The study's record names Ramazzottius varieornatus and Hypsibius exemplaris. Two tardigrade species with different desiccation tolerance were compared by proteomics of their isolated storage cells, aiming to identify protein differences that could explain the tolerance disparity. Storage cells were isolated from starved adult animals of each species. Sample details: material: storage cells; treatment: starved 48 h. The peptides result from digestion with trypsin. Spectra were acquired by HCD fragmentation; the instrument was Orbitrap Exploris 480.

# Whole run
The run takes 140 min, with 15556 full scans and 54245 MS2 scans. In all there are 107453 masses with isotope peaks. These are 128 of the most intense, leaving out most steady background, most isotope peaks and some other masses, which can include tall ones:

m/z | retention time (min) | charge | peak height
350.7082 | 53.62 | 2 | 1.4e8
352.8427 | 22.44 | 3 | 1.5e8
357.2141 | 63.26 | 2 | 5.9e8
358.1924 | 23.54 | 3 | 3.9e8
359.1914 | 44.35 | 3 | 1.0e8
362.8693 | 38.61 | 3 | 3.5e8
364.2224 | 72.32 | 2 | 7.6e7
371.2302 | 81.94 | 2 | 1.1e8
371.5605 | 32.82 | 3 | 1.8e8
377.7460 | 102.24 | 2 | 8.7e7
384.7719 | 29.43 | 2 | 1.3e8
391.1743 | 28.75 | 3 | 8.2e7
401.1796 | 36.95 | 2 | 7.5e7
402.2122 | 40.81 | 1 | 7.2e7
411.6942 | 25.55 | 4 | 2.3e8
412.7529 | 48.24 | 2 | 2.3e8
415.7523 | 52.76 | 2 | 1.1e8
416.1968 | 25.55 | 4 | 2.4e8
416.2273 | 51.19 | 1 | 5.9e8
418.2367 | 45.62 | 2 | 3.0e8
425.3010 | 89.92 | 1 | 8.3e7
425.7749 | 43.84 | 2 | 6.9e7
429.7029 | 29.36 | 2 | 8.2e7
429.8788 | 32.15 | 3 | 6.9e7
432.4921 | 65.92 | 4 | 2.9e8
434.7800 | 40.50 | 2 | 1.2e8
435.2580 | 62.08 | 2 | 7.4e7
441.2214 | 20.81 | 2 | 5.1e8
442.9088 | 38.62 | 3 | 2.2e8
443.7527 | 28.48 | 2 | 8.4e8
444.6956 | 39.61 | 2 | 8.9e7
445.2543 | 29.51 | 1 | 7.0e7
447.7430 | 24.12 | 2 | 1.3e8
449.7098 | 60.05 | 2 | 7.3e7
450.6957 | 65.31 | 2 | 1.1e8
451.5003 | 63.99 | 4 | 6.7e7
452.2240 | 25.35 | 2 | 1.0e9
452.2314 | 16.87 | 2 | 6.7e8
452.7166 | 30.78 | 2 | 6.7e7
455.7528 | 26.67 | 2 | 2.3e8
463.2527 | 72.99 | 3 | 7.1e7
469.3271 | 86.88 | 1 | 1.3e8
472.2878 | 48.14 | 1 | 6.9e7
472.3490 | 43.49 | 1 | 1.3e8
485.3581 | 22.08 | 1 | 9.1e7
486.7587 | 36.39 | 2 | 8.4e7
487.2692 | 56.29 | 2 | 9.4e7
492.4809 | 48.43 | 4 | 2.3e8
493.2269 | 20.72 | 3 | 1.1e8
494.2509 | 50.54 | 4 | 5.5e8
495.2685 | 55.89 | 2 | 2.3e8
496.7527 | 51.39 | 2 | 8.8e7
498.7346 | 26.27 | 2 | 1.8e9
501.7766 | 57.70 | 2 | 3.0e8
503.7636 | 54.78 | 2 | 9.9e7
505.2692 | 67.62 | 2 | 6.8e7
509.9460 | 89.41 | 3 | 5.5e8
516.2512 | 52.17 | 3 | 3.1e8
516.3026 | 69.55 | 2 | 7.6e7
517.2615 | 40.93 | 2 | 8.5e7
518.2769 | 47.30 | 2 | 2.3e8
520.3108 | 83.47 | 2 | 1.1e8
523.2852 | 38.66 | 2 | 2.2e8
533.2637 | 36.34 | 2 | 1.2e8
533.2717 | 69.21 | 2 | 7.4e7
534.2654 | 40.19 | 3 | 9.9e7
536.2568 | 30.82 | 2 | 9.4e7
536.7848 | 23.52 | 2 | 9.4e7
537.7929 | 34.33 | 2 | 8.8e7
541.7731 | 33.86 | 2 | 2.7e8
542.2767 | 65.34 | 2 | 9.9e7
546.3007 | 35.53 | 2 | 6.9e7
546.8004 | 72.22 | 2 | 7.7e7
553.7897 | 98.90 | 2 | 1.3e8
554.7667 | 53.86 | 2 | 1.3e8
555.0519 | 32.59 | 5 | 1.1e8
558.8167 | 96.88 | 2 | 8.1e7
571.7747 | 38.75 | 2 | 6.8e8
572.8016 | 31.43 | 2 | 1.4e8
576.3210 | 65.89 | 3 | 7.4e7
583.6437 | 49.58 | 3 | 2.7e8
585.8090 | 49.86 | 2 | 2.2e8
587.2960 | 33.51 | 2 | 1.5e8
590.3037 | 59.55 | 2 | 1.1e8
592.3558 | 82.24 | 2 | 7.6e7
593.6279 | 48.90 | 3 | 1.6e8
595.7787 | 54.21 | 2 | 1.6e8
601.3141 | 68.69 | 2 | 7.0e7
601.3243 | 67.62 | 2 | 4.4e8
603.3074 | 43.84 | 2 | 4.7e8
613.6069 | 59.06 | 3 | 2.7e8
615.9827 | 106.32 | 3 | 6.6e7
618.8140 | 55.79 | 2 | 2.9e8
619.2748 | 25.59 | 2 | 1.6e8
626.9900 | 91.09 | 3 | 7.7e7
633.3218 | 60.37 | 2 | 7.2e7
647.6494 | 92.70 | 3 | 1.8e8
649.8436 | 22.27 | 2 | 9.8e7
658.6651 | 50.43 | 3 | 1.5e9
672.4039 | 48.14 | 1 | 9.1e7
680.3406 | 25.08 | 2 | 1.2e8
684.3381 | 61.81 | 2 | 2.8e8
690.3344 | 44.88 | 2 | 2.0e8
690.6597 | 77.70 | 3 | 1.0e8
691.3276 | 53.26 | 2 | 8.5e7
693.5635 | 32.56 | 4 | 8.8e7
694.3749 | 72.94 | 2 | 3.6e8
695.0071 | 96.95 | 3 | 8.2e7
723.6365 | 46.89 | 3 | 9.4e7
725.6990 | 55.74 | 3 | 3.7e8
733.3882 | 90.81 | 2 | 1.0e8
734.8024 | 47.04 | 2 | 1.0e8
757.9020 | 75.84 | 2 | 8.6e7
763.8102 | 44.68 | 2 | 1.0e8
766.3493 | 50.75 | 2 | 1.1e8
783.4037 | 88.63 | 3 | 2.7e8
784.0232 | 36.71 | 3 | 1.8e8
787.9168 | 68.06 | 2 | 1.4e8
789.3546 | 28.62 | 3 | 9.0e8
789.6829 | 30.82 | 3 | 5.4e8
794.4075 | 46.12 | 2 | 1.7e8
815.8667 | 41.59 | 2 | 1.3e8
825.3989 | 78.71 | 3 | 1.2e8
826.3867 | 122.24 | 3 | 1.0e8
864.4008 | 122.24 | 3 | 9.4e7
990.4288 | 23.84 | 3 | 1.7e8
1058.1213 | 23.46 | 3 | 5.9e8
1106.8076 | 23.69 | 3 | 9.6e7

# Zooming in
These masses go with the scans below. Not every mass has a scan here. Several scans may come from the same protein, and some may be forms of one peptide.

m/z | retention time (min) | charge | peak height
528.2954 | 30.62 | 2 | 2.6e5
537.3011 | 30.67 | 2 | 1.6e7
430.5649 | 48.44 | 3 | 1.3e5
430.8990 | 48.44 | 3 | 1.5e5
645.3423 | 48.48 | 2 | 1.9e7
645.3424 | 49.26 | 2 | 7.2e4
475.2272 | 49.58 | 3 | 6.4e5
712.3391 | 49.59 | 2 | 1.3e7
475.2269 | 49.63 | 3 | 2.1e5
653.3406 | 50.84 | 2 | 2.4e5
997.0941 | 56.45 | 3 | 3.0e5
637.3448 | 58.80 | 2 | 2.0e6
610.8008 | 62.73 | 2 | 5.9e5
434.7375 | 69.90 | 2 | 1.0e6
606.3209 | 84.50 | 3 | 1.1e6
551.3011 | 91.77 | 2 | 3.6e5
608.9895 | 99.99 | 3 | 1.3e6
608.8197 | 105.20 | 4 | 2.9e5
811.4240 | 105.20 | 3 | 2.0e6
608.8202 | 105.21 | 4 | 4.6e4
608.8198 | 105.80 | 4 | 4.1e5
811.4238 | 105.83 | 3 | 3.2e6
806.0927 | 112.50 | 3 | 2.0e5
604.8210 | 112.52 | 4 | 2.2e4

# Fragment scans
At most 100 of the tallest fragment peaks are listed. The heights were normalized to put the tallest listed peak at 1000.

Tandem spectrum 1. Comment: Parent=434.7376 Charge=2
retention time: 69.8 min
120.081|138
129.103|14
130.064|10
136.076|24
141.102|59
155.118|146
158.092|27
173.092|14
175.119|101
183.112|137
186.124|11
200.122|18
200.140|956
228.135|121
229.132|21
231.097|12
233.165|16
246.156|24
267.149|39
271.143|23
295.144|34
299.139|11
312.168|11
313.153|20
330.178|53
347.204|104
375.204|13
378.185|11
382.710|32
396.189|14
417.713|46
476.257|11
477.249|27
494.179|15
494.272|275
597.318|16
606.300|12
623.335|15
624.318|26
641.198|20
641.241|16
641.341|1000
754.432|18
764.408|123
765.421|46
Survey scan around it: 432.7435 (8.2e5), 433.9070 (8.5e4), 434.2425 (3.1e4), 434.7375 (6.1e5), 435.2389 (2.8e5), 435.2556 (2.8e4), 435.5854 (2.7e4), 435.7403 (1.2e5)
Identified fragments: y(5) = 641.34, a(2) = 200.14, y(4) = 494.27, imm(F) = 120.08, b(2) = 228.14, y(3) = 347.20, y(1) = 175.12, y(3)-NH3 = 330.18, int. FF-CO = 267.15, int. FF = 295.14, y(4)-NH3 = 477.25, y(1)-NH3 = 158.09, y(5)-NH3 = 624.32, y(2) = 246.16, y(2)-NH3 = 229.13, y(6) = 754.43, y(5)-H2O = 623.34, int. TA = 173.09, b(3) = 375.20, y(5)-H2O++ = 312.17, y(4)-H2O = 476.26
Call: NIFFTAR
Match confidence: 99%
From: TEP1-F (RvY_13322, A0A1D1VMF5)

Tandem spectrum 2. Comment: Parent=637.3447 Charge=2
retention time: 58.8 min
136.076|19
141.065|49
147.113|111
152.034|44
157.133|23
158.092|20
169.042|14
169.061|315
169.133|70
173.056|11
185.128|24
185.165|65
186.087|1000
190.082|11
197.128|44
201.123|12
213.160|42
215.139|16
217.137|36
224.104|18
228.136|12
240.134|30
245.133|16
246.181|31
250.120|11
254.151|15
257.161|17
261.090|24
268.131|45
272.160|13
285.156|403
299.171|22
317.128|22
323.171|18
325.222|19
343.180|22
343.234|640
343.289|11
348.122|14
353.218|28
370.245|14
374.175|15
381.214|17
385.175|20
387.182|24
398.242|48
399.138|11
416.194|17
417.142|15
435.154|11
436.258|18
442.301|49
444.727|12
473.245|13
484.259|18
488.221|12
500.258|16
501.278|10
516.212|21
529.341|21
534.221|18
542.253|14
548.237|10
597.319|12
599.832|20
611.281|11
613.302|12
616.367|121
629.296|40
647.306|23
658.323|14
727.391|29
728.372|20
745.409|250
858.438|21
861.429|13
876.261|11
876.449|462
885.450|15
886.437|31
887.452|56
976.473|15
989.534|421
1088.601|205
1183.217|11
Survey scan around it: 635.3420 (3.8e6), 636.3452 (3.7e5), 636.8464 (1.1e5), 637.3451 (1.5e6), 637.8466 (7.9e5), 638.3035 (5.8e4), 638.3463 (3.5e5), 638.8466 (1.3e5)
Identified fragments: b(2) = 186.09, y(3) = 343.23, y(8) = 876.45, y(9) = 989.53, b(3) = 285.16, b(2)-NH3 = 169.06, y(7) = 745.41, y(10) = 1088.60, y(6) = 616.37, y(1) = 147.11, int. VP-CO = 169.13, int. VL-CO = 185.17, y(4) = 442.30, b(4) = 398.24, b(3)-NH3 = 268.13, int. VP = 197.13, int. VL = 213.16, int. LM-CO = 217.14, y(2) = 246.18, y(7)-H2O = 727.39, int. ME = 261.09, y(8)-H2O = 858.44, y(11)-H2O++ = 599.83, a(2) = 158.09, y(3)-H2O = 325.22, a(3) = 257.16, b(4)-NH3 = 381.21, int. LM = 245.13, int. LME = 374.18, b(6) = 658.32, a(4) = 370.25, int. MES = 348.12, int. VLME = 473.25, int. QV = 228.14, int. MESS = 435.15
Call: GQVLMESSVPVK
Match confidence: 99%
From: TEP1-F (RvY_13322, A0A1D1VMF5)

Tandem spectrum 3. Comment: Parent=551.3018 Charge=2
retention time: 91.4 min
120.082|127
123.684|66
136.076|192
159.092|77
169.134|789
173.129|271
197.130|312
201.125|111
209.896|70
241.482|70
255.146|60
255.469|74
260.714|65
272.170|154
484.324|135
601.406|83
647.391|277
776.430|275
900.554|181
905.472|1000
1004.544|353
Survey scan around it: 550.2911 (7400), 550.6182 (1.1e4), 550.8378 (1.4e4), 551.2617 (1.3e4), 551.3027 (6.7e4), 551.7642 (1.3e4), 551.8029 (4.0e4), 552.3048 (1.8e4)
Identified fragments: y(7) = 905.47, a(2) = 169.13, y(8) = 1004.54, b(2) = 197.13, y(5) = 647.39, y(6) = 776.43, imm(Y) = 136.08, y(2) = 272.17, y(4) = 484.32, y(2)-NH3 = 255.15
Call: PVEEYVLPR
Match confidence: 99%
From: TEP1-F (RvY_13322, A0A1D1VMF5)

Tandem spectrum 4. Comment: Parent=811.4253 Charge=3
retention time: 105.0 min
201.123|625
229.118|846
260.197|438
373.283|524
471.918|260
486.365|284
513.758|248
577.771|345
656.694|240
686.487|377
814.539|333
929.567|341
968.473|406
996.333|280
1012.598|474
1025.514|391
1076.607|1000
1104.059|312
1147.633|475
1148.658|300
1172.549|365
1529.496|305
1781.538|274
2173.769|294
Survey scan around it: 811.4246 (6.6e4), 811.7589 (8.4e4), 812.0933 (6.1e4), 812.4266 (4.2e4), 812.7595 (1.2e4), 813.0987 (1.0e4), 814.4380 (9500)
Identified fragments: y(9) = 1076.61, b(2) = 229.12, a(2) = 201.12, y(3) = 373.28, y(10) = 1147.63, y(9)-CH4SO = 1012.60, y(2) = 260.20, b(9) = 968.47, b(10) = 1025.51, y(6) = 686.49, b(11) = 1172.55, b(11)-H2O++ = 577.77, y(8) = 929.57, y(7) = 814.54, y(4) = 486.37
Call: VETAPHSFVGM(ox)LAM(ox)DQSLLLLK
Match confidence: 99%
From: TEP1-F (RvY_13322, A0A1D1VMF5)

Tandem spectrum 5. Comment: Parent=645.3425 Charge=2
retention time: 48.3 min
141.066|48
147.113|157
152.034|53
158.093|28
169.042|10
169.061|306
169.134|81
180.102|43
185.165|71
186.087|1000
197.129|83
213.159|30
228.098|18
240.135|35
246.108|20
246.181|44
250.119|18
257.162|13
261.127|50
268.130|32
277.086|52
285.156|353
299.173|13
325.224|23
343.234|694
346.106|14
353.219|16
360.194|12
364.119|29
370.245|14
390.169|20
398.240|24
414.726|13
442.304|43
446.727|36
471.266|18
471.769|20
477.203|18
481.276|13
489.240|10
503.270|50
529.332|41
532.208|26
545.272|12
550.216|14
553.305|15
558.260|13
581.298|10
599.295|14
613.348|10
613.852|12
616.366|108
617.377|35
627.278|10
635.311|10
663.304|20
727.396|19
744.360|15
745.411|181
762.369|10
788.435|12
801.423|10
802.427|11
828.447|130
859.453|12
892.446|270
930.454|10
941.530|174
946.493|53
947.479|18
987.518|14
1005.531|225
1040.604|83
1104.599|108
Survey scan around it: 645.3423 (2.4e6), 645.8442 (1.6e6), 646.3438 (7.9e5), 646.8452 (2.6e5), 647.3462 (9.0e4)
Against scan 2, the neutral mass is about 16.00 Da heavier. Recurring here: scan 2's b(3), b(4), y(1), y(2), y(3), y(4), y(6) and y(7). Moved by the same mass: scan 2's y(8) to 892.45, y(9) to 1005.53, y(10) to 1104.60.
Identified fragments: b(2) = 186.09, y(3) = 343.23, b(3) = 285.16, b(2)-NH3 = 169.06, y(8) = 892.45, y(9) = 1005.53, y(7) = 745.41, y(9)-CH4SO = 941.53, y(1) = 147.11, y(8)-CH4SO = 828.45, y(10) = 1104.60, y(6) = 616.37, y(10)-CH4SO = 1040.60, int. VP = 197.13, int. VP-CO = 169.13, int. VL-CO = 185.17, int. M(ox)E = 277.09, int. LM(ox) = 261.13, y(9)++ = 503.27, y(2) = 246.18, y(4) = 442.30, y(5) = 529.33, y(8)++ = 446.73, b(3)-NH3 = 268.13, int. VL = 213.16, int. M(ox)ES = 364.12, a(2) = 158.09, b(4) = 398.24, y(3)-H2O = 325.22, int. LM(ox)E = 390.17, y(9)-CH4SO++ isotope = 471.77, y(7)-H2O = 727.40, y(9)-CH4SO++ = 471.27, int. LM(ox)ES = 477.20, int. M(ox)ES-H2O = 346.11, y(9)-H2O = 987.52, a(4) = 370.25, b(5)-CH4SO = 481.28, y(8)-CH4SO++ = 414.73, a(3) = 257.16, precursor-CH4SO++ isotope = 613.85, b(5) = 545.27, int. VLM(ox) = 360.19, precursor-CH4SO++ = 613.35, int. VLM(ox)E = 489.24
Call: GQVLM(ox)ESSVPVK
Match confidence: 99%
From: TEP1-F (RvY_13322, A0A1D1VMF5)

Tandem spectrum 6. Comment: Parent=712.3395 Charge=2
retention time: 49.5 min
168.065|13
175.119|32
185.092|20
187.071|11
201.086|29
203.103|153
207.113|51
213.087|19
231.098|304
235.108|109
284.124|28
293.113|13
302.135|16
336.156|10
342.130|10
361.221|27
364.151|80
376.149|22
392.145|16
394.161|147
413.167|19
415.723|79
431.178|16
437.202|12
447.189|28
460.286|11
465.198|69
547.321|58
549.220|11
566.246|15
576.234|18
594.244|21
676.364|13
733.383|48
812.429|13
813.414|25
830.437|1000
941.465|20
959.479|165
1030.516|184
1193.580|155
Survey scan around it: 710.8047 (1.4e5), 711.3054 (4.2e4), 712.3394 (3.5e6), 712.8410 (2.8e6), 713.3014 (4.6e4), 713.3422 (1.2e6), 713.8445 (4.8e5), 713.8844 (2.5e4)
Identified fragments: y(8) = 830.44, b(2) = 231.10, y(10) = 1030.52, y(9) = 959.48, y(11) = 1193.58, a(2) = 203.10, b(3) = 394.16, int. YA = 235.11, int. EYA = 364.15, y(8)++ = 415.72, b(4) = 465.20, y(5) = 547.32, int. YA-CO = 207.11, y(7) = 733.38, y(1) = 175.12, int. AE = 201.09, int. EPG = 284.12, b(4)-H2O = 447.19, y(3) = 361.22, y(8)-NH3 = 813.41, b(3)-H2O = 376.15, b(5) = 594.24, y(9)-H2O = 941.47, b(2)-H2O = 213.09, int. EPGE = 413.17, b(5)-H2O = 576.23, a(5) = 566.25, int. EY = 293.11, y(8)-H2O = 812.43, y(6) = 676.36, a(4) = 437.20, int. GE = 187.07, y(4) = 460.29
Call: TEYAEPGESVSVR
Match confidence: 99%
From: TEP1-F (RvY_13322, A0A1D1VMF5)

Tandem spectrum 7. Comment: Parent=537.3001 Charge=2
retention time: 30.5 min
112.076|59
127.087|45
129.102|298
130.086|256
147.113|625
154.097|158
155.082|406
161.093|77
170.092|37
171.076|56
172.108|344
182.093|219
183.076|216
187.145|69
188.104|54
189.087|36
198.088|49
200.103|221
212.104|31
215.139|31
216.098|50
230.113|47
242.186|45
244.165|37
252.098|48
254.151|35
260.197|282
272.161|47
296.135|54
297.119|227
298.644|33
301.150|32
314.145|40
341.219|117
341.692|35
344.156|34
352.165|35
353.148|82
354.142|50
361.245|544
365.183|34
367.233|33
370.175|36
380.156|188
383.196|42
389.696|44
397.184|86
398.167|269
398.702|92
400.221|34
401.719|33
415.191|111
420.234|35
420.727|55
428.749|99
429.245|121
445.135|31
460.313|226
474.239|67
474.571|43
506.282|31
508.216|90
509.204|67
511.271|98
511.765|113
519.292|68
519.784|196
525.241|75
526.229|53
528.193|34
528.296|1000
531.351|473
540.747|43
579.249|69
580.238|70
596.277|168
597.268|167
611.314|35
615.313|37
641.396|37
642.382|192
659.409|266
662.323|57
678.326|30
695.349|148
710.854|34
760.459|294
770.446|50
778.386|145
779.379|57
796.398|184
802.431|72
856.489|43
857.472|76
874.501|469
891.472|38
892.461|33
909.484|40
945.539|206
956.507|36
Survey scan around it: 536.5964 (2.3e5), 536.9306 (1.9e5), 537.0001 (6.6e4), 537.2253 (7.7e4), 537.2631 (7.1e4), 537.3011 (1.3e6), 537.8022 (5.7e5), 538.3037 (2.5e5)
Identified fragments: precursor-H2O++ = 528.30, y(1) = 147.11, y(3) = 361.25, y(5) = 531.35, y(8) = 874.50, a(2) = 172.11, y(1)-H2O = 129.10, y(7) = 760.46, y(2) = 260.20, b(4)-NH3 = 398.17, y(6) = 659.41, y(1)-NH3 = 130.09, b(3)-NH3 = 297.12, y(4) = 460.31, b(2) = 200.10, b(2)-H2O = 182.09, b(2)-NH3 = 183.08, y(9) = 945.54, y(6)-NH3 = 642.38, b(8)-H2O = 796.40, b(6)-H2O = 596.28, b(6)-NH3 = 597.27, b(7)-H2O = 695.35, y(8)-NH3++ = 429.25, b(4) = 415.19, y(8)-H2O++ = 428.75, b(4)-H2O = 397.18, y(8)-NH3 = 857.47, b(5)-H2O = 525.24, int. TL-CO = 187.15, int. NT-CO = 188.10, b(3)-H2O = 296.14, b(5)-NH3 = 526.23, int. NT = 216.10, int. NT-H2O = 198.09, int. AVT = 272.16, int. TQ = 230.11, y(2)-H2O = 242.19, y(8)-H2O = 856.49, b(3) = 314.15, b(9)-H2O = 909.48, y(6)-H2O = 641.40, int. AVT-H2O = 254.15, int. NTQ = 344.16, int. TQAV = 400.22, int. TQA = 301.15, int. TL = 215.14, int. TQ-H2O = 212.10
Call: QANTQAVTLK
Match confidence: 99%
From: TEP1-F (RvY_13322, A0A1D1VMF5)

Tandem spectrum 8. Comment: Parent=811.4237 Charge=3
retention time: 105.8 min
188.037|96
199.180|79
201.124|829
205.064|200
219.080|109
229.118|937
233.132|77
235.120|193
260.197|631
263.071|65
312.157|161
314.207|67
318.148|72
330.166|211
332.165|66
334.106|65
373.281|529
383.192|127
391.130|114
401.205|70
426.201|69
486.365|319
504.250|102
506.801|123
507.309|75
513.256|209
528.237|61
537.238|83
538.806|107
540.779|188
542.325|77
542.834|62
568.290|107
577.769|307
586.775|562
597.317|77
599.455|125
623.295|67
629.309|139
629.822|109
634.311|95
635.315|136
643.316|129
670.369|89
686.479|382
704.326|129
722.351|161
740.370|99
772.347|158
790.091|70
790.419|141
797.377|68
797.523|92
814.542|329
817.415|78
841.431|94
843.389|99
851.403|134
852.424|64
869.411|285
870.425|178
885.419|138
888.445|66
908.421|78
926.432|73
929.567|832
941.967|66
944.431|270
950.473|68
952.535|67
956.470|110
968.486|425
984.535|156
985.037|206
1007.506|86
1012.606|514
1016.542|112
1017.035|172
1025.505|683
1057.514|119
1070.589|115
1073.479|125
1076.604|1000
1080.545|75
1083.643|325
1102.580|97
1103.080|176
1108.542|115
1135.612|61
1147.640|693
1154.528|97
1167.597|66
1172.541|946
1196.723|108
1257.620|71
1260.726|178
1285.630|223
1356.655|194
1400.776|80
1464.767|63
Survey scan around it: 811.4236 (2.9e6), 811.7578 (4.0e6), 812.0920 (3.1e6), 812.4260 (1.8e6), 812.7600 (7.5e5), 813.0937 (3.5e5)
Same precursor as scan 4. The peaks in common include scan 4's y(2), y(3), y(4), y(6), y(7), y(8), y(9) and y(10).
Identified fragments: y(9) = 1076.60, b(11) = 1172.54, b(2) = 229.12, y(8) = 929.57, a(2) = 201.12, y(10) = 1147.64, b(10) = 1025.51, y(2) = 260.20, b(11)++ = 586.78, y(3) = 373.28, y(9)-CH4SO = 1012.61, b(9) = 968.49, y(6) = 686.48, y(7) = 814.54, y(10)-CH4SO = 1083.64, y(4) = 486.37, b(11)-H2O++ = 577.77, b(8) = 869.41, b(12) = 1285.63, b(3) = 330.17, b(10)++ = 513.26, y(18)-CH4SO++ isotope = 985.04, int. GM(ox) = 205.06, b(13) = 1356.66, int. PH = 235.12, y(11) = 1260.73, y(20)++ isotope = 1103.08, y(18)++ isotope = 1017.04, b(3)-H2O = 312.16, b(7) = 722.35, y(18)-CH4SO++ = 984.54, precursor-CH4SO+++ isotope = 790.42, b(6) = 635.32, b(8)-H2O = 851.40, b(12)++ = 643.32, b(4)-H2O = 383.19, y(5) = 599.46, b(11)-CH4SO = 1108.54, int. M(ox)DQ = 391.13, y(18)++ = 1016.54, int. AM(ox) = 219.08, y(11)-CH4SO = 1196.72, int. PHSFV = 568.29, y(9)++ = 538.81, b(10)-H2O++ = 504.25, y(20)++ = 1102.58, b(11)-H2O = 1154.53, b(12)-H2O++ = 634.31, y(13)-CH4SO = 1400.78, int. GM(ox)L = 318.15, precursor-CH4SO+++ = 790.09, b(4) = 401.21, b(8)-H2O++ = 426.20, b(9)-H2O = 950.47, int. SLL = 314.21, int. M(ox)LA = 332.17, int. M(ox)D = 263.07, int. AM(ox)D = 334.11, y(13) = 1464.77
Call: VETAPHSFVGM(ox)LAM(ox)DQSLLLLK
Match confidence: 99%
From: TEP1-F (RvY_13322, A0A1D1VMF5)

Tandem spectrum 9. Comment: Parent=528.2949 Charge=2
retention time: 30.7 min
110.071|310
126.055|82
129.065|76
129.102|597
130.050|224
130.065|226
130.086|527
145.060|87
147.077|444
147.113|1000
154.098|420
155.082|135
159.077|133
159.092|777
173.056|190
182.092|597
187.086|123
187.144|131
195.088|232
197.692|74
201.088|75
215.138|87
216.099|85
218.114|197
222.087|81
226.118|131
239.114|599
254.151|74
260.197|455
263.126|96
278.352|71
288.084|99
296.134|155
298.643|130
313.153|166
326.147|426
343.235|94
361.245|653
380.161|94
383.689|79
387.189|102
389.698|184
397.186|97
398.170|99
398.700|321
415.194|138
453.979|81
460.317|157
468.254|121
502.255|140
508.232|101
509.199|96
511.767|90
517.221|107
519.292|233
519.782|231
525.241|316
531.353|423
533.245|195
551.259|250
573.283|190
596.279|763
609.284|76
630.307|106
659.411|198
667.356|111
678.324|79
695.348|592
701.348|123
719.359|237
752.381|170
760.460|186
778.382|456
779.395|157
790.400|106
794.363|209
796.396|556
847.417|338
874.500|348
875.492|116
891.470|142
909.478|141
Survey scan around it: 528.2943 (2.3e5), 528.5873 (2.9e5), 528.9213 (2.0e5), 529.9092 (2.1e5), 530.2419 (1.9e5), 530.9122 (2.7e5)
Identified fragments: nothing assigned
Call: unidentified

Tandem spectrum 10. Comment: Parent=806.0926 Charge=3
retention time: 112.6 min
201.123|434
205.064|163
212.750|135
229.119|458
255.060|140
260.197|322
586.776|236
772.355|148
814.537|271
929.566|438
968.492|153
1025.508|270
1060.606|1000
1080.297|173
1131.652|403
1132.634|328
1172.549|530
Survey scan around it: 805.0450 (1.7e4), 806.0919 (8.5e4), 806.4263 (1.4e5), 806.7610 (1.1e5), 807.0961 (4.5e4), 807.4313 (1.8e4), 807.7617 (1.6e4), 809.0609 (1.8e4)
Relative to scan 8, this peptide measures about 15.99 Da lighter. Recurring here: scan 8's b(2), b(9), b(10), b(11), b(11)++, y(2), y(7) and y(8). Shifted by that mass: that scan's y(9) to 1060.61, y(10) to 1131.65.
Identified fragments: y(9) = 1060.61, b(11) = 1172.55, b(2) = 229.12, y(8) = 929.57, a(2) = 201.12, y(10) = 1131.65, y(2) = 260.20, y(7) = 814.54, b(10) = 1025.51, b(11)++ = 586.78, int. GM(ox) = 205.06, b(9) = 968.49
Call: VETAPHSFVGM(ox)LAMDQSLLLLK
Match confidence: 90%
From: TEP1-F (RvY_13322, A0A1D1VMF5)

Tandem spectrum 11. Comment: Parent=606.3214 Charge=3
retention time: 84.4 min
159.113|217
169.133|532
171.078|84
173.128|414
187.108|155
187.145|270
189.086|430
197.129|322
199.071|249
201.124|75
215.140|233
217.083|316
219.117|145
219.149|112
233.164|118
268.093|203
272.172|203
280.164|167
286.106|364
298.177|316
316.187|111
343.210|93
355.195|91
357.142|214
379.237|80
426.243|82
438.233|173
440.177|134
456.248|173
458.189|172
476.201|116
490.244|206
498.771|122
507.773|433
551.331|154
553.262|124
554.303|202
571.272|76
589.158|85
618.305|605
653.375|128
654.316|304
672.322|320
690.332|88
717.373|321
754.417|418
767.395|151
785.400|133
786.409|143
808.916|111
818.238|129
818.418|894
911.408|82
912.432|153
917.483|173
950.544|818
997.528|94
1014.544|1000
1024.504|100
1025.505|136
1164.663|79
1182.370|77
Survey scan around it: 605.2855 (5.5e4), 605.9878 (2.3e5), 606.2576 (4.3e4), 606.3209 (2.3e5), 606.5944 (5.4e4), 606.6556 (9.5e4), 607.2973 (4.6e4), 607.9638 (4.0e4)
Identified fragments: y(9) = 1014.54, y(7) = 818.42, y(9)-CH4SO = 950.54, y(5) = 618.31, int. PV-CO = 169.13, y(9)++ = 507.77, a(2) = 189.09, y(7)-CH4SO = 754.42, int. VT-CO = 173.13, b(3)-H2O = 286.11, int. PV = 197.13, y(6) = 717.37, b(7)-H2O = 672.32, b(2) = 217.08, int. PVT = 298.18, int. TI-CO = 187.15, b(2)-H2O = 199.07, int. TI = 215.14, b(4)-H2O = 357.14, y(4) = 490.24, y(2) = 272.17, y(5)-CH4SO = 554.30, y(8) = 917.48, b(5)-H2O = 458.19, int. PVT-H2O = 280.16, b(8)-H2O = 785.40, y(6)-CH4SO = 653.38, y(9)-H2O++ = 498.77, b(5) = 476.20, int. TIT = 316.19, y(9)-NH3 = 997.53, y(3) = 343.21, b(7) = 690.33, b(6)-H2O = 571.27, int. VT = 201.12
Call: DTSATITIPVTVQM(ox)APR
Match confidence: 99%
From: TEP1-F (RvY_13322, A0A1D1VMF5)

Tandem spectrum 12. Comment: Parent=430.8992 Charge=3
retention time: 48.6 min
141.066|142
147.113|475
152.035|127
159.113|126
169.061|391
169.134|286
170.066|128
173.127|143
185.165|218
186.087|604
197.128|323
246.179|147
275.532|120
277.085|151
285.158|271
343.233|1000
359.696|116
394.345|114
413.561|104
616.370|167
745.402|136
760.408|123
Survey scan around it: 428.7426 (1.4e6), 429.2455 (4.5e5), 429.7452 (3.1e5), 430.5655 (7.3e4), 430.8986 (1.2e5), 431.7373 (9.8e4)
Identified fragments: y(3) = 343.23, b(2) = 186.09, y(1) = 147.11, b(2)-NH3 = 169.06, int. VP = 197.13, int. VP-CO = 169.13, b(3) = 285.16, y(6) = 616.37, int. M(ox)E = 277.09, y(2) = 246.18, y(7) = 745.40, b(2)-NH3 isotope = 170.07
Call: GQVLM(ox)ESSVPVK picked at isotope +1
Match confidence: 99%
From: TEP1-F (RvY_13322, A0A1D1VMF5)

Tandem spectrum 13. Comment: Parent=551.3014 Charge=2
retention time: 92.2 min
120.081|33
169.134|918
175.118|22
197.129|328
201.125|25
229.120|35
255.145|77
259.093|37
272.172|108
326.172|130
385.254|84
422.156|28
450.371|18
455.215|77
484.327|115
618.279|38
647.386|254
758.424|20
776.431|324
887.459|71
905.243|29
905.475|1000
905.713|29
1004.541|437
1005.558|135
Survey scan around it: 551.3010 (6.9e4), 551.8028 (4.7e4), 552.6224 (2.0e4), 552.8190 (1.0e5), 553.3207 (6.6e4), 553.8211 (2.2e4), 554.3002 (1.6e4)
The same precursor as scan 3. Recurring here: scan 3's b(2), y(2), y(4), y(5), y(6), y(7) and y(8).
Identified fragments: y(7) = 905.48, a(2) = 169.13, y(8) = 1004.54, b(2) = 197.13, y(6) = 776.43, y(5) = 647.39, b(3) = 326.17, y(4) = 484.33, y(2) = 272.17, y(3) = 385.25, y(2)-NH3 = 255.15, b(4) = 455.22, y(7)-H2O = 887.46, b(5) = 618.28, int. EE = 259.09, int. VE = 229.12, int. EEY = 422.16, int. VE-CO = 201.13, y(1) = 175.12, y(6)-H2O = 758.42
Call: PVEEYVLPR
Match confidence: 99%
From: TEP1-F (RvY_13322, A0A1D1VMF5)

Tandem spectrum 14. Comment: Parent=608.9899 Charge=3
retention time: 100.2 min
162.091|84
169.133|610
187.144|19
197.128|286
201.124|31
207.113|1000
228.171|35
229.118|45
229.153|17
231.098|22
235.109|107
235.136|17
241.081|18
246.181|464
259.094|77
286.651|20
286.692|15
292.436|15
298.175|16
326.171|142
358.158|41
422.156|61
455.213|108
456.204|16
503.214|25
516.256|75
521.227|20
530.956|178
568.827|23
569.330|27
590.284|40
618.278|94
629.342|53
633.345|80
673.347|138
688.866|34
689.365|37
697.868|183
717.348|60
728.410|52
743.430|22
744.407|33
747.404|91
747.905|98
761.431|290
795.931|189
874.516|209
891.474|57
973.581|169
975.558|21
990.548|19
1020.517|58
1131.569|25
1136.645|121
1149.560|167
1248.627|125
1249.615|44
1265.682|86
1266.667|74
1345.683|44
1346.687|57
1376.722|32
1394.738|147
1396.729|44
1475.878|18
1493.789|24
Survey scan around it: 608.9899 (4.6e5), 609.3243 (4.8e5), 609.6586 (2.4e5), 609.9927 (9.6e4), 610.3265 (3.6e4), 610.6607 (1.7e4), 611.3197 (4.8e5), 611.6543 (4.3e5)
Identified fragments: a(2) = 207.11, int. PV-CO = 169.13, y(2) = 246.18, y(6) = 761.43, int. PV = 197.13, y(7) = 874.52, y(13)++ = 795.93, y(11)++ = 697.87, y(13)+++ = 530.96, y(8) = 973.58, y(11) = 1394.74, int. PVE = 326.17, y(9) = 1136.65, int. PVEE = 455.21, b(2) = 235.11, y(12)++ isotope = 747.91, int. PVEEY = 618.28, y(12)++ = 747.40, y(10) = 1265.68, y(10)++ = 633.35, int. EE = 259.09, int. PRFD = 516.26, int. EEY = 422.16, int. PVEEYV = 717.35, int. VE = 229.12, int. VEE = 358.16, y(11)-NH3++ = 689.37, y(2)-H2O = 228.17, y(11)-H2O++ = 688.87, y(6)-NH3 = 744.41, y(11)-H2O = 1376.72, int. VE-CO = 201.12, y(9)++ isotope = 569.33, y(12) = 1493.79, y(9)++ = 568.83, int. EE-CO = 231.10, y(6)-H2O = 743.43, int. VEEY = 521.23, int. EE-H2O = 241.08, y(2)-NH3 = 229.15
Call: SFPVEEYVLPRFDVK
Match confidence: 99%
From: TEP1-F (RvY_13322, A0A1D1VMF5)

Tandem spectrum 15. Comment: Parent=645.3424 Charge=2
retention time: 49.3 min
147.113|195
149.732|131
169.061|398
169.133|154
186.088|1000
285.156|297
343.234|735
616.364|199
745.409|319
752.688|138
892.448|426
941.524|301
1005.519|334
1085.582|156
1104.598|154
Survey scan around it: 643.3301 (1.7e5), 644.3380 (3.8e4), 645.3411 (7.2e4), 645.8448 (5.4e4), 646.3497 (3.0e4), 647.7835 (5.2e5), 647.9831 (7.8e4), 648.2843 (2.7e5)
Same precursor as scan 5. Shared peaks include scan 5's b(2), b(3), y(1), y(3), y(6), y(7), y(8) and y(10).
Identified fragments: b(2) = 186.09, y(3) = 343.23, y(8) = 892.45, b(2)-NH3 = 169.06, y(7) = 745.41, y(9)-CH4SO = 941.52, b(3) = 285.16, y(6) = 616.36, y(1) = 147.11, y(10) = 1104.60
Call: GQVLM(ox)ESSVPVK
Match confidence: 99%
From: TEP1-F (RvY_13322, A0A1D1VMF5)

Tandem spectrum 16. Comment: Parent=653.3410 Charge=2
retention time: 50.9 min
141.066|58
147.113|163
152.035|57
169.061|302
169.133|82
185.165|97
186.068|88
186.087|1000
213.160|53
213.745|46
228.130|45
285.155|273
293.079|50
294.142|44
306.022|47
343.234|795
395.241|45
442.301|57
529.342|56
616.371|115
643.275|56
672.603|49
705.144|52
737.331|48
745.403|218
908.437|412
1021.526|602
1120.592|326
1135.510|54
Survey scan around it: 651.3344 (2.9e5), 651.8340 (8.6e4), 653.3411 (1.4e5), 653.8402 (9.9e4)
Relative to scan 2, this peptide measures about 31.99 Da heavier. The peaks in common include scan 2's b(2), b(3), y(1), y(3), y(4), y(6) and y(7). Shifted by that mass: scan 2's y(8) to 908.44, y(9) to 1021.53, y(10) to 1120.59.
Identified fragments: b(2) = 186.09, y(3) = 343.23, y(9) = 1021.53, y(8) = 908.44, y(10) = 1120.59, b(2)-NH3 = 169.06, b(3) = 285.16, y(7) = 745.40, y(1) = 147.11, y(6) = 616.37, int. VL-CO = 185.17, y(4) = 442.30, y(5) = 529.34, int. VL = 213.16, int. M(diox)E = 293.08
Call: GQVLM(diox)ESSVPVK
Match confidence: 90%
From: TEP1-F (RvY_13322, A0A1D1VMF5)

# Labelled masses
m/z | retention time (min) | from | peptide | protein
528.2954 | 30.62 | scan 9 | not assigned | -
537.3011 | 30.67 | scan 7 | QANTQAVTLK | TEP1-F (A0A1D1VMF5)
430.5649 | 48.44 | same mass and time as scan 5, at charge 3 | GQVLM(ox)ESSVPVK | TEP1-F (A0A1D1VMF5)
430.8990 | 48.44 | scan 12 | GQVLM(ox)ESSVPVK picked at isotope +1 | TEP1-F (A0A1D1VMF5)
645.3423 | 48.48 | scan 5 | GQVLM(ox)ESSVPVK | TEP1-F (A0A1D1VMF5)
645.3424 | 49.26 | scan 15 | GQVLM(ox)ESSVPVK | TEP1-F (A0A1D1VMF5)
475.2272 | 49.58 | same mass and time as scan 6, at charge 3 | TEYAEPGESVSVR | TEP1-F (A0A1D1VMF5)
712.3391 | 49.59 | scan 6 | TEYAEPGESVSVR | TEP1-F (A0A1D1VMF5)
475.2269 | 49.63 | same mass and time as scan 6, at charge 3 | TEYAEPGESVSVR | TEP1-F (A0A1D1VMF5)
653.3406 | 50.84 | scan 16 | GQVLM(diox)ESSVPVK | TEP1-F (A0A1D1VMF5)
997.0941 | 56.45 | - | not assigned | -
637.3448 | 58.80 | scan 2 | GQVLMESSVPVK | TEP1-F (A0A1D1VMF5)
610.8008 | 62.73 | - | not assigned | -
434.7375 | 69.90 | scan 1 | NIFFTAR | TEP1-F (A0A1D1VMF5)
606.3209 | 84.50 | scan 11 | DTSATITIPVTVQM(ox)APR | TEP1-F (A0A1D1VMF5)
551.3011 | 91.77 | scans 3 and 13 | PVEEYVLPR | TEP1-F (A0A1D1VMF5)
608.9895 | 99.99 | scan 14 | SFPVEEYVLPRFDVK | TEP1-F (A0A1D1VMF5)
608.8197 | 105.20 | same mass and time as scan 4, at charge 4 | VETAPHSFVGM(ox)LAM(ox)DQSLLLLK | TEP1-F (A0A1D1VMF5)
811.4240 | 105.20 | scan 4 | VETAPHSFVGM(ox)LAM(ox)DQSLLLLK | TEP1-F (A0A1D1VMF5)
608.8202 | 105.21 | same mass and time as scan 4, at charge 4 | VETAPHSFVGM(ox)LAM(ox)DQSLLLLK | TEP1-F (A0A1D1VMF5)
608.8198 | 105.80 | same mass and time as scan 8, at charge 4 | VETAPHSFVGM(ox)LAM(ox)DQSLLLLK | TEP1-F (A0A1D1VMF5)
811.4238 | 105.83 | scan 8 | VETAPHSFVGM(ox)LAM(ox)DQSLLLLK | TEP1-F (A0A1D1VMF5)
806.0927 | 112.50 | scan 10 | VETAPHSFVGM(ox)LAMDQSLLLLK | TEP1-F (A0A1D1VMF5)
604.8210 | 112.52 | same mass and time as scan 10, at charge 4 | VETAPHSFVGM(ox)LAMDQSLLLLK | TEP1-F (A0A1D1VMF5)

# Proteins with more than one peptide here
- Scans 1, 2, 3, 4, 5, 6, 7, 8, 10, 11, 12, 13, 14, 15 and 16: 8 peptides of TEP1-F (RvY_13322, A0A1D1VMF5). These scans cover residues 263-277, 380-389, 474-480, 537-565 and 606-640 of its 1512 residues.